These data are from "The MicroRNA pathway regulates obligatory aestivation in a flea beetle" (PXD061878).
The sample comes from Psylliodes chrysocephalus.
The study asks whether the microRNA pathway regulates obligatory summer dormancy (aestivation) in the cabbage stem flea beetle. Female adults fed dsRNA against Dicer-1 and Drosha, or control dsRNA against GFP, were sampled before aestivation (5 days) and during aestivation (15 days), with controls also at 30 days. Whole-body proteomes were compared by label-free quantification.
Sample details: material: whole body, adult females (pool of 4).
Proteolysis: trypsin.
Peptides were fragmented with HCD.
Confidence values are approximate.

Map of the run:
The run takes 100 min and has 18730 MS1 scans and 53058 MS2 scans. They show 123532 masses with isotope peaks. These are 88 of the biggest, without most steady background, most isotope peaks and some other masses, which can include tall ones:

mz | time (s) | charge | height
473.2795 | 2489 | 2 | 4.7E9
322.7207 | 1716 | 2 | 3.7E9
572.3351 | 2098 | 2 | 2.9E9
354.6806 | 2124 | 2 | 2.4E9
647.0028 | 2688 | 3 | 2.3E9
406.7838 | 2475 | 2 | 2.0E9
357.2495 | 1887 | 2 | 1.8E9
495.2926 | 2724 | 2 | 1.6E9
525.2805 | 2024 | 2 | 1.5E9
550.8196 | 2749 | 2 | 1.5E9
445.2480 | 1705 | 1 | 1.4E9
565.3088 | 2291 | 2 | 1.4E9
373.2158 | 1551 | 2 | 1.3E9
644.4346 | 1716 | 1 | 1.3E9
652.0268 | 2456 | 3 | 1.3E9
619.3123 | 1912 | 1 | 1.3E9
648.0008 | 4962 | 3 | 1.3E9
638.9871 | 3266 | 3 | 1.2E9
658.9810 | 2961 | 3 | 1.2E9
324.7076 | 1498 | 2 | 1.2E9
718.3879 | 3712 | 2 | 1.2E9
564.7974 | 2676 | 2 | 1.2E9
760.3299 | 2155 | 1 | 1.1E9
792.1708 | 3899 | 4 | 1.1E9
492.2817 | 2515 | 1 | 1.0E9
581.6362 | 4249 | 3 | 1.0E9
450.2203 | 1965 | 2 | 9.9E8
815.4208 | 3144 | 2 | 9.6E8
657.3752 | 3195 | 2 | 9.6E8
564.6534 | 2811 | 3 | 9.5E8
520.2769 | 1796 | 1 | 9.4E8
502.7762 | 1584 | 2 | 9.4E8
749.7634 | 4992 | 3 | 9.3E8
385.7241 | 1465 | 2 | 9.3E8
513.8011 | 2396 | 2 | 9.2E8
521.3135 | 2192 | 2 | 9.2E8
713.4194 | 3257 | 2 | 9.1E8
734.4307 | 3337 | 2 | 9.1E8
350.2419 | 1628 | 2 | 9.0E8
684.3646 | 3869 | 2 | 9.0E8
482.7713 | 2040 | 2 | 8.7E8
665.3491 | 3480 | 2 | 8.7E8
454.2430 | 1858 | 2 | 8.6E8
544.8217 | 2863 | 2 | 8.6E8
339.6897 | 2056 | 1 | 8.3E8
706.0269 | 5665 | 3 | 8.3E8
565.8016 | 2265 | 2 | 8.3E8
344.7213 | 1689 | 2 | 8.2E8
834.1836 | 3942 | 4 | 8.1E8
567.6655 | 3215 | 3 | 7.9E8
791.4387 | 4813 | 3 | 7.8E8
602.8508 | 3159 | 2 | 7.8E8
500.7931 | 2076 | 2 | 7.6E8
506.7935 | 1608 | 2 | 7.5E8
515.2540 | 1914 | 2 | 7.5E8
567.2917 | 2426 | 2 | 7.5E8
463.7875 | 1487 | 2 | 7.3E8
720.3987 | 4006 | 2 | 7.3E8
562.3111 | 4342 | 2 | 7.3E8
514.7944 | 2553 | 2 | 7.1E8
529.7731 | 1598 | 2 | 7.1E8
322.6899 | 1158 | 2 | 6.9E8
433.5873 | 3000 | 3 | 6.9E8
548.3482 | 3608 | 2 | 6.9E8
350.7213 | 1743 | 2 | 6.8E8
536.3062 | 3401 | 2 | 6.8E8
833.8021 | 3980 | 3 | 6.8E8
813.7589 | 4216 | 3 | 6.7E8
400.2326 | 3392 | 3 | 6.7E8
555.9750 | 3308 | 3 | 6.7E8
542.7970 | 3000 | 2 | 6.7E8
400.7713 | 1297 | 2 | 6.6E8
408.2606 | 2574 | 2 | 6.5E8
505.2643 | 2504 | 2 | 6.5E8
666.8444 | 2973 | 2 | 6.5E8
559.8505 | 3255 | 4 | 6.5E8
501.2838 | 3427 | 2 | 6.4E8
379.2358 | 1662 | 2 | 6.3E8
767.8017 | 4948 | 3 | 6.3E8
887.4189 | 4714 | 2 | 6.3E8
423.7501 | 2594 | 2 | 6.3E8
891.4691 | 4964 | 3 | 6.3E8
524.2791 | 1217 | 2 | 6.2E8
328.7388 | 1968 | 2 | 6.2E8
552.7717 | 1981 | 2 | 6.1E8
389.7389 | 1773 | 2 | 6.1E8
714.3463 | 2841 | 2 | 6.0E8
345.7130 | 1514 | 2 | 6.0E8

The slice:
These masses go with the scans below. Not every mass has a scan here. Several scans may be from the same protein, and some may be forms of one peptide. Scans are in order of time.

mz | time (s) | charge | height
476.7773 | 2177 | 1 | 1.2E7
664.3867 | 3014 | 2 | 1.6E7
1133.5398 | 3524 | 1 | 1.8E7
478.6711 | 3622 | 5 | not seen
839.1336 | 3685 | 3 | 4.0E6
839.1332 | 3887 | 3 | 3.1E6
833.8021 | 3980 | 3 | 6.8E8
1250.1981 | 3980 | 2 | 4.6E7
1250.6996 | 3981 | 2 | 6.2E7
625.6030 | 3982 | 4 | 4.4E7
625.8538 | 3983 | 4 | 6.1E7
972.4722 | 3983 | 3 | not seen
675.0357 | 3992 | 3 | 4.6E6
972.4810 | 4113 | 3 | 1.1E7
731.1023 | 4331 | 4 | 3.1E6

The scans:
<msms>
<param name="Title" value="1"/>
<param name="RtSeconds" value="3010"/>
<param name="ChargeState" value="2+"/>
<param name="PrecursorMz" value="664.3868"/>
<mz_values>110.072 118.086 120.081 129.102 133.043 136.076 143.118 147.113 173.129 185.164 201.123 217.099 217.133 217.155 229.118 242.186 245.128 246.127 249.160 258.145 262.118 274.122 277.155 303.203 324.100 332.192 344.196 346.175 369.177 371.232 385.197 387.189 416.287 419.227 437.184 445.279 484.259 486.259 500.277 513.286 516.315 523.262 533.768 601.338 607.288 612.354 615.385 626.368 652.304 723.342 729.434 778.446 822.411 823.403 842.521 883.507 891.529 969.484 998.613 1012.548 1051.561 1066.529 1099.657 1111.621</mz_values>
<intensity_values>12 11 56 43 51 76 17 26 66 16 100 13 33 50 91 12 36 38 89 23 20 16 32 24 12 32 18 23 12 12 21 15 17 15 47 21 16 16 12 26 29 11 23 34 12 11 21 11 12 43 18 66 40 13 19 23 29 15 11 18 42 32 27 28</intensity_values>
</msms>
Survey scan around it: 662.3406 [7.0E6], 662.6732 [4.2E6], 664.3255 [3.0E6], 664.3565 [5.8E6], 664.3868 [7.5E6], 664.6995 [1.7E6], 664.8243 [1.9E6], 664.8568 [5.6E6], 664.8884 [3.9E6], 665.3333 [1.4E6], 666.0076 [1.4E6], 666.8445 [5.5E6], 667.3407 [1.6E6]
Interpreted peaks: {"y1 +V": 118.086, "y2 +V": 217.155, "y6": 601.338, "y7 +K": 729.434, "y8 +L": 842.521, "y10 +GV": 998.613, "y11 +T": 1099.657, "b2 +VE": 229.118, "b4 +TG": 387.189, "b5 +V": 486.259, "b10": 1012.548, "b11 +V": 1111.621, "b4-H2O": 369.177, "a2": 201.123, "int. TGV": 258.145, "int. TGVL": 371.232, "int. PGMVV": 484.259}
Rank 1: VETGVLKPGMVVV
Certainty: very strong
Protein: Elongation factor 1-alpha (PSYICH_LOCUS4170, A0A9P0CKU5)

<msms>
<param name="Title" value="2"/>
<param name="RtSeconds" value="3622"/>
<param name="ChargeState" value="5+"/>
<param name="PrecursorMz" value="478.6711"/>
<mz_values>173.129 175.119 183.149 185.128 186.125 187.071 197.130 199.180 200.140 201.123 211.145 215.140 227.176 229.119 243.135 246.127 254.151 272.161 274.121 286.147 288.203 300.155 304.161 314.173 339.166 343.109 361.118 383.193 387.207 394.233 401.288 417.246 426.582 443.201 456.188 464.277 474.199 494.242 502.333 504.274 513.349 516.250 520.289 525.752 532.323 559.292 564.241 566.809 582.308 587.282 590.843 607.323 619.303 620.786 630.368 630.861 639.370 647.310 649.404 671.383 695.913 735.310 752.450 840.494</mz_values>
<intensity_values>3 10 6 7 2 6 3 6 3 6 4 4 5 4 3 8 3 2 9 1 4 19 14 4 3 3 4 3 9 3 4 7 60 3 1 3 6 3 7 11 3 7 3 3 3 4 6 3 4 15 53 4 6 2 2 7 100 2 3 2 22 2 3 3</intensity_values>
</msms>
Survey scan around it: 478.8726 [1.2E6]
Interpreted peaks: {"y1 +R": 175.119, "y2 +L": 288.203, "y4 +KP": 513.349, "y7 +PTE": 840.494, "y10(2+) +PSR": 590.843, "y10(3+)": 394.233, "y11(2+) +P": 639.370, "y11(3+)": 426.582, "y12(2+) +L": 695.913, "y12(3+)": 464.277, "y13(2+) +I": 752.450, "b2 +C[+57.0215]L": 274.121, "b3 +I": 387.207, "b4 +E": 516.250, "b5 +A": 587.282, "y11-H2O(2+)": 630.368, "y11-NH3(2+)": 630.861, "a2": 246.127, "a5": 559.292, "int. LP-CO": 183.149, "int. AL": 185.128, "int. DA": 187.071, "int. LI-CO": 199.180, "int. LD-CO": 201.123, "int. LP": 211.145, "int. IE-CO": 215.140, "int. LI": 227.176, "int. LD": 229.119, "int. IE": 243.135, "int. ALD": 300.155, "int. IEA": 314.173}
Rank 1: C[+57.0215]LIEALDAILPPSRPTEKPLR
Certainty: very strong
Protein: Elongation factor 1-alpha (PSYICH_LOCUS4170, A0A9P0CKU5)

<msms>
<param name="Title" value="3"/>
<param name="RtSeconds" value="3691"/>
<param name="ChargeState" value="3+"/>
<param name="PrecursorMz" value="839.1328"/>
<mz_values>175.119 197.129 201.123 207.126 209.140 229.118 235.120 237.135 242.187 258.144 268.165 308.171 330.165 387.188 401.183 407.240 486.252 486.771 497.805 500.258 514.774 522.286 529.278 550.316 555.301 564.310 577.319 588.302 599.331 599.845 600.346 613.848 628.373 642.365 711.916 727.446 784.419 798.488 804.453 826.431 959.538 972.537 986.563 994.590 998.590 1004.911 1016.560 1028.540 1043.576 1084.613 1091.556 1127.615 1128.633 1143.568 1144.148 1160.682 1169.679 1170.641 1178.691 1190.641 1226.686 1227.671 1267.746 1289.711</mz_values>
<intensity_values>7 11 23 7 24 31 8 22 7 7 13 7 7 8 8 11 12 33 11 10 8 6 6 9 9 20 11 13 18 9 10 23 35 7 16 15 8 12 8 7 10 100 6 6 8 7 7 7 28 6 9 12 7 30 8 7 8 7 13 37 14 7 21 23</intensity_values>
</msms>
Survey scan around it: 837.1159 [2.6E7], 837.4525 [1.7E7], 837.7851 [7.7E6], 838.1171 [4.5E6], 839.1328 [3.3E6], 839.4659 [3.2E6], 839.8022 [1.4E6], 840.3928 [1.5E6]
Relative to scan 1, the neutral mass is about 1187.62 Da heavier. Recurring here: that scan's b2, b4 and b5.
Interpreted peaks: {"y5": 577.319, "y7 +NI": 804.453, "y9 +PA": 972.537, "y9(2+)": 486.771, "y10 +A": 1043.576, "y10(2+)": 522.286, "y11 +F": 1190.641, "y12 +V": 1289.711, "y22(2+)": 1144.148, "b2 +VE": 229.118, "b3 +T": 330.165, "b4 +G": 387.188, "b5 +V": 486.252, "b6 +L": 599.331, "b7 +K": 727.446, "b10 +PGM[+15.9949]": 1028.540, "b10(2+)": 514.774, "b11 +V": 1127.615, "b11(2+)": 564.310, "b12 +V": 1226.686, "b12(2+)": 613.848, "y21-H2O(2+)": 1084.613, "b11-H2O(2+)": 555.301, "a2": 201.123, "int. LK": 242.187, "int. TGV": 258.144, "int. PGM[+15.9949]V": 401.183, "int. PGM[+15.9949]VV": 500.258}
Rank 1: VETGVLKPGM[+15.9949]VVVFAPANITTEVK
Certainty: strong
Protein: Elongation factor 1-alpha (PSYICH_LOCUS4170, A0A9P0CKU5)

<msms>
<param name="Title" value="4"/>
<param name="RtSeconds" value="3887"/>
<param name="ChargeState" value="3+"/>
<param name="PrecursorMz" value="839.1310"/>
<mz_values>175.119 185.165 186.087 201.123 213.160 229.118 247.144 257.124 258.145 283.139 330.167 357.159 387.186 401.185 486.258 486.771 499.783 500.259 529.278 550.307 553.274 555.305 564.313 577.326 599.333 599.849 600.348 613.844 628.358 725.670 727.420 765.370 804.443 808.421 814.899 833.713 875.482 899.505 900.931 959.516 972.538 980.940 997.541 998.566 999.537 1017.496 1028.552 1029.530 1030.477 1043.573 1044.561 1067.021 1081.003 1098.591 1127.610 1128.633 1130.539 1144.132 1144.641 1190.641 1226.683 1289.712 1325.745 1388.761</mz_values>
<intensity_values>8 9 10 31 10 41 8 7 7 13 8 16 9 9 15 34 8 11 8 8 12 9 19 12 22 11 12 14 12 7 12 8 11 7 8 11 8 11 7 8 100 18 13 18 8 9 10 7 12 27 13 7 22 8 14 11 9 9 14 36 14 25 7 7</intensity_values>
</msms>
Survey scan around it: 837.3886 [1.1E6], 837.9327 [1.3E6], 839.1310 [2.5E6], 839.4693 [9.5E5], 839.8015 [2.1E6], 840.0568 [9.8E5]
The same precursor as scan 3, but 3 min later. Recurring here: that scan's y5, y7, y9, y9(2+), y10, y11, y12 and y22(2+).
Interpreted peaks: {"y5": 577.326, "y7 +NI": 804.443, "y8 +A": 875.482, "y9 +P": 972.538, "y9(2+)": 486.771, "y10 +A": 1043.573, "y11 +F": 1190.641, "y12 +V": 1289.712, "y13 +V": 1388.761, "y22(2+)": 1144.132, "b2 +VE": 229.118, "b3 +T": 330.167, "b4 +G": 387.186, "b5 +V": 486.258, "b6 +L": 599.333, "b10": 1028.552, "b11 +V": 1127.610, "b11(2+)": 564.313, "b12 +V": 1226.683, "b12(2+)": 613.844, "b13 +V": 1325.745, "b11-H2O(2+)": 555.305, "a2": 201.123, "int. VL-CO": 185.165, "int. AN": 186.087, "int. VL": 213.160, "int. VF": 247.144, "int. TGV": 258.145, "int. PAN": 283.139, "int. PGM[+15.9949]V": 401.185, "y22(2+) 13C": 1144.641}
Rank 1: VETGVLKPGM[+15.9949]VVVFAPANITTEVK
Certainty: strong
Protein: Elongation factor 1-alpha (PSYICH_LOCUS4170, A0A9P0CKU5)

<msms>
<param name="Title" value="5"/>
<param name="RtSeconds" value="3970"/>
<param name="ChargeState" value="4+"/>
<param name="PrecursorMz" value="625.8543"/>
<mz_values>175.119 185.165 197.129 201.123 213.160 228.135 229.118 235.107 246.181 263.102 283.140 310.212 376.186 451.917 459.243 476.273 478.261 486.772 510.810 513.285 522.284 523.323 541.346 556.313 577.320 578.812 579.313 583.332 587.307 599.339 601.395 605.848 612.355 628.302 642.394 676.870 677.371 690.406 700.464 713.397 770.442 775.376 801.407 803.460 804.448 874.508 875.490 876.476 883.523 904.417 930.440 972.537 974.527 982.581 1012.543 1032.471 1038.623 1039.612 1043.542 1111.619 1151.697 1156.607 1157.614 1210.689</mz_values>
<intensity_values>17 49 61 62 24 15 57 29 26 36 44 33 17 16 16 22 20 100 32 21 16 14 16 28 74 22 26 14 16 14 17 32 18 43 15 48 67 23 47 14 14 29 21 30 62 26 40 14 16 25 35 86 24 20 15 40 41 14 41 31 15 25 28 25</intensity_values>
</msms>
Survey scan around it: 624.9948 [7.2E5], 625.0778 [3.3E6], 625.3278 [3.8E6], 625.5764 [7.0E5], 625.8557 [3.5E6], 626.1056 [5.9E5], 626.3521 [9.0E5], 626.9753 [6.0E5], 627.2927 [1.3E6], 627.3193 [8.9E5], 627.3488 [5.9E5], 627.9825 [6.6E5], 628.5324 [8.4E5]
Interpreted peaks: {"y2 +VK": 246.181, "y4 +TE": 476.273, "y5 +T": 577.320, "y6 +I": 690.406, "y7 +N": 804.448, "y8 +A": 875.490, "y9 +P": 972.537, "y9(2+)": 486.772, "b2 +VE": 229.118, "b6": 599.339, "b10": 1012.543, "b11 +V": 1111.619, "b11(2+)": 556.313, "b12 +V": 1210.689, "b12(2+)": 605.848, "y4-NH3": 459.243, "y9-NH3(2+)": 478.261, "y10-H2O(2+)": 513.285, "y11-NH3(2+)": 587.307, "a2": 201.123, "int. PAN": 283.140, "int. PGMVVV": 583.332}
Rank 1: VETGVLKPGMVVVFAPANITTEVK selected as M+1
Certainty: very strong
Protein: Elongation factor 1-alpha (PSYICH_LOCUS4170, A0A9P0CKU5)

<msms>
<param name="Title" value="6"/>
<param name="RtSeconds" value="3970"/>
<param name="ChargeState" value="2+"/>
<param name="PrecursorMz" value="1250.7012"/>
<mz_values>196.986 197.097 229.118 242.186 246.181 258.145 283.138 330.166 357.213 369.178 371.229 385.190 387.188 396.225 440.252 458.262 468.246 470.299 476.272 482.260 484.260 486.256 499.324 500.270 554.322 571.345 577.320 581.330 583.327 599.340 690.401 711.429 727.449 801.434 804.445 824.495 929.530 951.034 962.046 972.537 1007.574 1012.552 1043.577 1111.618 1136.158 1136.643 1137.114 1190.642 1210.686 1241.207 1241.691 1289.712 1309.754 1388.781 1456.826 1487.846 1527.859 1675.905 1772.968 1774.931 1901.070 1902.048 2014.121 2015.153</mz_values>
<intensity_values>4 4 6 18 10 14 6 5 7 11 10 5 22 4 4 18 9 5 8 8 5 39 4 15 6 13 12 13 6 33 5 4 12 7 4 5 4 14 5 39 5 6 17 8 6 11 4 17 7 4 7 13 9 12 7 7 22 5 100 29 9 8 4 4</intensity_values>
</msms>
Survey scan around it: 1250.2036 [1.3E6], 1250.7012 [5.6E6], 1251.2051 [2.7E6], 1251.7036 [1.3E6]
Interpreted peaks: {"y2 +VK": 246.181, "y4 +TE": 476.272, "y5 +T": 577.320, "y6 +I": 690.401, "y7 +N": 804.445, "y9 +PA": 972.537, "y10 +A": 1043.577, "y11 +F": 1190.642, "y12 +V": 1289.712, "y13 +V": 1388.781, "y14 +V": 1487.846, "y16 +GM": 1675.905, "y17 +P": 1772.968, "y18 +K": 1901.070, "y18(2+)": 951.034, "y19(2+) +L": 1007.574, "b2 +VE": 229.118, "b3 +T": 330.166, "b4 +G": 387.188, "b5 +V": 486.256, "b6 +L": 599.340, "b8 +KP": 824.495, "b10 +GM": 1012.552, "b11 +V": 1111.618, "b12 +V": 1210.686, "b13 +V": 1309.754, "b14 +F": 1456.826, "b15 +A": 1527.859, "b19(2+)": 962.046, "y3-H2O": 357.213, "y4-H2O": 458.262, "y15-NH3(2+)": 801.434, "b4-H2O": 369.178, "b5-H2O": 468.246, "b6-H2O": 581.330, "a6": 571.345, "parent-NH3(2+)": 1241.691, "int. LK": 242.186, "int. TGV": 258.145, "int. PAN": 283.138, "int. TGVL": 371.229, "int. PGMV": 385.190, "int. PANI": 396.225, "int. PGMVV": 484.260, "int. PGMVVV": 583.327}
Rank 1: VETGVLKPGMVVVFAPANITTEVK selected as M+1
Certainty: very strong
Protein: Elongation factor 1-alpha (PSYICH_LOCUS4170, A0A9P0CKU5)

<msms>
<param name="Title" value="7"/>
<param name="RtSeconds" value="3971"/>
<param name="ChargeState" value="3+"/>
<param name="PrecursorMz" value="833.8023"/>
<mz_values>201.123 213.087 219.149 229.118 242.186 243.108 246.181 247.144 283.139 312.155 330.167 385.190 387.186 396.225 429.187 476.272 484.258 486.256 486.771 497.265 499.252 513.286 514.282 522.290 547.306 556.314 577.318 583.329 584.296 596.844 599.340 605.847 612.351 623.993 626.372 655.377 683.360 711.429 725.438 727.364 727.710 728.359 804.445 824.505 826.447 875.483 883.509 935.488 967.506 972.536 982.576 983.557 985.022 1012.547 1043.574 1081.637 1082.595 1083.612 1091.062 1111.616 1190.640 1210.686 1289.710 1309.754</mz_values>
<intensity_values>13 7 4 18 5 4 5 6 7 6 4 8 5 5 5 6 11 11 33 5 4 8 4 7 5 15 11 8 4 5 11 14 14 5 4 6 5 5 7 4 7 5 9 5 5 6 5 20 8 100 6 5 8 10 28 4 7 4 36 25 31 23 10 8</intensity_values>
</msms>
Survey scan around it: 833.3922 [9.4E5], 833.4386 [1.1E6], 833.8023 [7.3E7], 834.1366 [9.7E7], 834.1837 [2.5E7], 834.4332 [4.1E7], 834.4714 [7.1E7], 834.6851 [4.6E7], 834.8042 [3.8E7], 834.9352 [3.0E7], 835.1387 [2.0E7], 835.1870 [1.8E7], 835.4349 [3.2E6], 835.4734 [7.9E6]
Relative to scan 4, the neutral mass is about 15.99 Da lighter. The peaks in common include scan 4's y5, y7, y8, y9, y9(2+), y10, y11 and y12. Shifted by that mass, divided by the ion's charge: scan 4's b10 to 1012.547, b11 to 1111.616, b11(2+) to 556.314, b12 to 1210.686, b12(2+) to 605.847.
Interpreted peaks: {"y2 +VK": 246.181, "y4 +TE": 476.272, "y5 +T": 577.318, "y7 +NI": 804.445, "y8 +A": 875.483, "y9 +P": 972.536, "y9(2+)": 486.771, "y10 +A": 1043.574, "y10(2+)": 522.290, "y11 +F": 1190.640, "y12 +V": 1289.710, "b2 +VE": 229.118, "b3 +T": 330.167, "b4 +G": 387.186, "b5 +V": 486.256, "b6 +L": 599.340, "b10": 1012.547, "b11 +V": 1111.616, "b11(2+)": 556.314, "b12 +V": 1210.686, "b12(2+)": 605.847, "b13 +V": 1309.754, "b13(2+)": 655.377, "y10-H2O(2+)": 513.286, "b3-H2O": 312.155, "b11-H2O(2+)": 547.306, "b12-H2O(2+)": 596.844, "a2": 201.123, "int. VF-CO": 219.149, "int. LK": 242.186, "int. VF": 247.144, "int. PAN": 283.139, "int. PGMV": 385.190, "int. PANI": 396.225, "int. PGMVV": 484.258, "int. PGMVVV": 583.329}
Rank 1: VETGVLKPGMVVVFAPANITTEVK
Certainty: very strong
Protein: Elongation factor 1-alpha (PSYICH_LOCUS4170, A0A9P0CKU5)

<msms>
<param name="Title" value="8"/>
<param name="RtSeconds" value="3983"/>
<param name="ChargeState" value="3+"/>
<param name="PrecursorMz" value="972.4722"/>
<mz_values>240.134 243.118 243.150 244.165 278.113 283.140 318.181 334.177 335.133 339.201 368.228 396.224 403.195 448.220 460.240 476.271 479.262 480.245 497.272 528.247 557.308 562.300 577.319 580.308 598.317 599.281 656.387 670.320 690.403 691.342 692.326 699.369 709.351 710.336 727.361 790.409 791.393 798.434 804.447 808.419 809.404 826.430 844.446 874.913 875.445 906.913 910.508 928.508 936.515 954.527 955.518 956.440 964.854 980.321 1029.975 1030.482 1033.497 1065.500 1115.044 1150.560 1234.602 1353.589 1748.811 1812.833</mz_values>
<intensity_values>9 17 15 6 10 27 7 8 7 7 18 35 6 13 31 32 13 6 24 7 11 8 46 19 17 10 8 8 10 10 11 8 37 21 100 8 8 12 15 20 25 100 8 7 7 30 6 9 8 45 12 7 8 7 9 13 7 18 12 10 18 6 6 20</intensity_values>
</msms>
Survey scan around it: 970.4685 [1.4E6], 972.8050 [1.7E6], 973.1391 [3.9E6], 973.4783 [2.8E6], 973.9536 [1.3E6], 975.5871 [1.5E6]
Interpreted peaks: {"y4": 460.240, "y16": 1812.833, "y16(2+)": 906.913, "y17(2+) +V": 956.440, "y18(2+) +F": 1029.975, "y19(2+) +A": 1065.500, "y20(2+) +V": 1115.044, "y21(2+) +A": 1150.560, "y23(2+) +PA": 1234.602, "b3 +IGY": 334.177, "b4 +N": 448.220, "y16-CH4SO(2+)": 874.913, "y19-CH4SO(2+)": 1033.497, "b5-NH3": 528.247, "b6-NH3": 599.281, "b7-NH3": 670.320, "y18(2+) 13C": 1030.482}
Rank 1: IGYNPAAVAFVPISGWHGDNM[+15.9949]LEPSEK
Certainty: strong
Protein: Elongation factor 1-alpha (PSYICH_LOCUS4170, A0A9P0CKU5)

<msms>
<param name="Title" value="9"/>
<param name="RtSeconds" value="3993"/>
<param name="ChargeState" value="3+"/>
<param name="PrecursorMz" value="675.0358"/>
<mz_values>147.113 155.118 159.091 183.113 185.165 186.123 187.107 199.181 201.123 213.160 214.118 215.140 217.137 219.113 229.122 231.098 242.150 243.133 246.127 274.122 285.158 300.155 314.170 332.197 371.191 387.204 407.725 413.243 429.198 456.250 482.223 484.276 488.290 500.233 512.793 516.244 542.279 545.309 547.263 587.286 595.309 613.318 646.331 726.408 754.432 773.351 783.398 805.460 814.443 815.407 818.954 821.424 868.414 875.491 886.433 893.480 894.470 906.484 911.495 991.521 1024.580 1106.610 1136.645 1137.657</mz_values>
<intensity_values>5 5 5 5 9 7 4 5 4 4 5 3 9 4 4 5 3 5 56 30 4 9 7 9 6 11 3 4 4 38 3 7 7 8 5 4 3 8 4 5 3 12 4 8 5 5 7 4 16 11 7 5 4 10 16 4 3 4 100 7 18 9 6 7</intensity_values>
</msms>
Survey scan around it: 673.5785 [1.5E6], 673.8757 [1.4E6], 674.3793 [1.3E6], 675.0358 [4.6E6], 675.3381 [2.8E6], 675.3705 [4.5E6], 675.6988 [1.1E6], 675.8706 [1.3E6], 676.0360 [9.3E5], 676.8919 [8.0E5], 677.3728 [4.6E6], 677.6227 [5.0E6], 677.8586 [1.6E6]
Relative to scan 2, this peptide measures about 366.23 Da lighter. The peaks in common include that scan's b2, b3, b4 and b5. Shifted by that mass, divided by the ion's charge: scan 2's y4 to 147.113 (y1 here), y10(2+) to 407.725 (y7(2+) here), y11(2+) to 456.250 (y8(2+) here), y12(2+) to 512.793 (y9(2+) here).
Interpreted peaks: {"y1 +K": 147.113, "y7": 814.443, "y7(2+)": 407.725, "y8 +P": 911.495, "y8(2+)": 456.250, "y9 +L": 1024.580, "y9(2+)": 512.793, "y10 +I": 1137.657, "y14(2+)": 754.432, "y15(2+) +E": 818.954, "y16(2+) +I": 875.491, "b2 +C[+57.0215]L": 274.122, "b3 +I": 387.204, "b4 +E": 516.244, "b5 +A": 587.286, "b8 +LDA": 886.433, "y8-H2O": 893.480, "y8-NH3": 894.470, "a2": 246.127, "int. IE-CO": 215.140, "int. TE": 231.098, "int. IE": 243.133, "int. ALD": 300.155, "int. IEA": 314.170, "int. ALDA": 371.191, "int. EALD": 429.198}
Rank 1: C[+57.0215]LIEALDAILPPSRPTEK
Certainty: very strong
Protein: Elongation factor 1-alpha (PSYICH_LOCUS4170, A0A9P0CKU5)

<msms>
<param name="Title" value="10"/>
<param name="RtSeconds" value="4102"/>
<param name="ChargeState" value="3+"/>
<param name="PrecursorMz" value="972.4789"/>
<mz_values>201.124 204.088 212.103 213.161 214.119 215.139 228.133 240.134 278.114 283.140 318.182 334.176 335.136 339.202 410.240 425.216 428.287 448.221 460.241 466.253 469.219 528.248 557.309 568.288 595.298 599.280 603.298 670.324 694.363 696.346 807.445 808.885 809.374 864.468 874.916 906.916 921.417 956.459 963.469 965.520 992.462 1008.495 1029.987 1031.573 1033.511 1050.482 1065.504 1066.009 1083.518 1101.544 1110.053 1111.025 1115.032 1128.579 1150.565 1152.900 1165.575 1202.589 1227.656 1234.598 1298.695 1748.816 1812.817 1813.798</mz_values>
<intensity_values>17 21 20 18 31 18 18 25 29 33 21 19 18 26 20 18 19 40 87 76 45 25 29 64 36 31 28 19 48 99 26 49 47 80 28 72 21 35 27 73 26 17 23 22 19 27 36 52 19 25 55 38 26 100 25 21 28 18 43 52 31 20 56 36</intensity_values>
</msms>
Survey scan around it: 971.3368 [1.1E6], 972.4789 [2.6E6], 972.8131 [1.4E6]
Same precursor as scan 8, but 2 min later. Shared peaks include that scan's y16, y16(2+), y17(2+), y18(2+), y19(2+), y20(2+), y21(2+) and y23(2+).
Interpreted peaks: {"y4": 460.241, "y16": 1812.817, "y16(2+)": 906.916, "y17(2+) +V": 956.459, "y18(2+) +F": 1029.987, "y19(2+) +A": 1065.504, "y20(2+) +V": 1115.032, "y21(2+) +A": 1150.565, "y23(2+) +PA": 1234.598, "b3 +IGY": 334.176, "b4 +N": 448.221, "y16-CH4SO": 1748.816, "y16-CH4SO(2+)": 874.916, "y19-CH4SO(2+)": 1033.511, "b5-NH3": 528.248, "b6-NH3": 599.280, "b7-NH3": 670.324, "int. PAA": 240.134, "int. NPA": 283.140, "int. VAF": 318.182, "int. GYN": 335.136, "int. PAAV": 339.202, "int. PAAVA": 410.240, "int. PAAVAF": 557.309, "y19(2+) 13C": 1066.009}
Rank 1: IGYNPAAVAFVPISGWHGDNM[+15.9949]LEPSEK
Certainty: strong
Protein: Elongation factor 1-alpha (PSYICH_LOCUS4170, A0A9P0CKU5)

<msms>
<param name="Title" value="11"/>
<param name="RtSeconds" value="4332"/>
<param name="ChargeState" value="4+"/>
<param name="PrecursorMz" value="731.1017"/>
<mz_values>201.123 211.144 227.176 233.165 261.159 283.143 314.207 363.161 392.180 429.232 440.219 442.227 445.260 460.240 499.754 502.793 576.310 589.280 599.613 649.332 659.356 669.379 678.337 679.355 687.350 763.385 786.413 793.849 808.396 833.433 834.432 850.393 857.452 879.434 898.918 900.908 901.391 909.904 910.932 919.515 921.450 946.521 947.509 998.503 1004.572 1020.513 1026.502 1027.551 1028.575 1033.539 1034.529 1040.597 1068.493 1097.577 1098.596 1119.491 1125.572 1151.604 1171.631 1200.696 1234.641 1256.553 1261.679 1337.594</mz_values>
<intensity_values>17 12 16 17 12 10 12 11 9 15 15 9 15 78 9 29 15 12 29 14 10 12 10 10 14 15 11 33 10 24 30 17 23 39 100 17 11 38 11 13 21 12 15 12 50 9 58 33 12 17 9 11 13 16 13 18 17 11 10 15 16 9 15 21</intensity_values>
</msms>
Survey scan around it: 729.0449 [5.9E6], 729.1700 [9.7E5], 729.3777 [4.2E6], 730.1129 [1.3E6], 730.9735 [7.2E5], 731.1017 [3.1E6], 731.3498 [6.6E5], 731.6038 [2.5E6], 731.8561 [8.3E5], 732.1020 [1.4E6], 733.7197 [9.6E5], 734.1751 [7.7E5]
Interpreted peaks: -
Rank 1: unassigned

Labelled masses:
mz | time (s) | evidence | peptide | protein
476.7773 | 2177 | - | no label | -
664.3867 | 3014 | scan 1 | VETGVLKPGMVVV | Elongation factor 1-alpha (A0A9P0CKU5)
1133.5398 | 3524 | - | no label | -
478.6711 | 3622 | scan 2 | C[+57.0215]LIEALDAILPPSRPTEKPLR | Elongation factor 1-alpha (A0A9P0CKU5)
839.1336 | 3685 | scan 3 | VETGVLKPGM[+15.9949]VVVFAPANITTEVK | Elongation factor 1-alpha (A0A9P0CKU5)
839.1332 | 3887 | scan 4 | VETGVLKPGM[+15.9949]VVVFAPANITTEVK | Elongation factor 1-alpha (A0A9P0CKU5)
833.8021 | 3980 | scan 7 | VETGVLKPGMVVVFAPANITTEVK | Elongation factor 1-alpha (A0A9P0CKU5)
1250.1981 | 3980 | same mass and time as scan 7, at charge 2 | VETGVLKPGMVVVFAPANITTEVK | Elongation factor 1-alpha (A0A9P0CKU5)
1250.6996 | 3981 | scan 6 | VETGVLKPGMVVVFAPANITTEVK selected as M+1 | Elongation factor 1-alpha (A0A9P0CKU5)
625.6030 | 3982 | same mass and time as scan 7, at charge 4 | VETGVLKPGMVVVFAPANITTEVK | Elongation factor 1-alpha (A0A9P0CKU5)
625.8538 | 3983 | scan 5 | VETGVLKPGMVVVFAPANITTEVK selected as M+1 | Elongation factor 1-alpha (A0A9P0CKU5)
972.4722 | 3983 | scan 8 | IGYNPAAVAFVPISGWHGDNM[+15.9949]LEPSEK | Elongation factor 1-alpha (A0A9P0CKU5)
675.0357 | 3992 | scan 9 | C[+57.0215]LIEALDAILPPSRPTEK | Elongation factor 1-alpha (A0A9P0CKU5)
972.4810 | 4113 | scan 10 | IGYNPAAVAFVPISGWHGDNM[+15.9949]LEPSEK | Elongation factor 1-alpha (A0A9P0CKU5)
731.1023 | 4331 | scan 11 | no label | -

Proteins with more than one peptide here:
- Scans 1, 2, 3, 4, 5, 6, 7, 8, 9 and 10: 5 peptides of Elongation factor 1-alpha (PSYICH_LOCUS4170, A0A9P0CKU5). These scans cover residues 181-207, 227-247 and 267-290 of its 462 residues.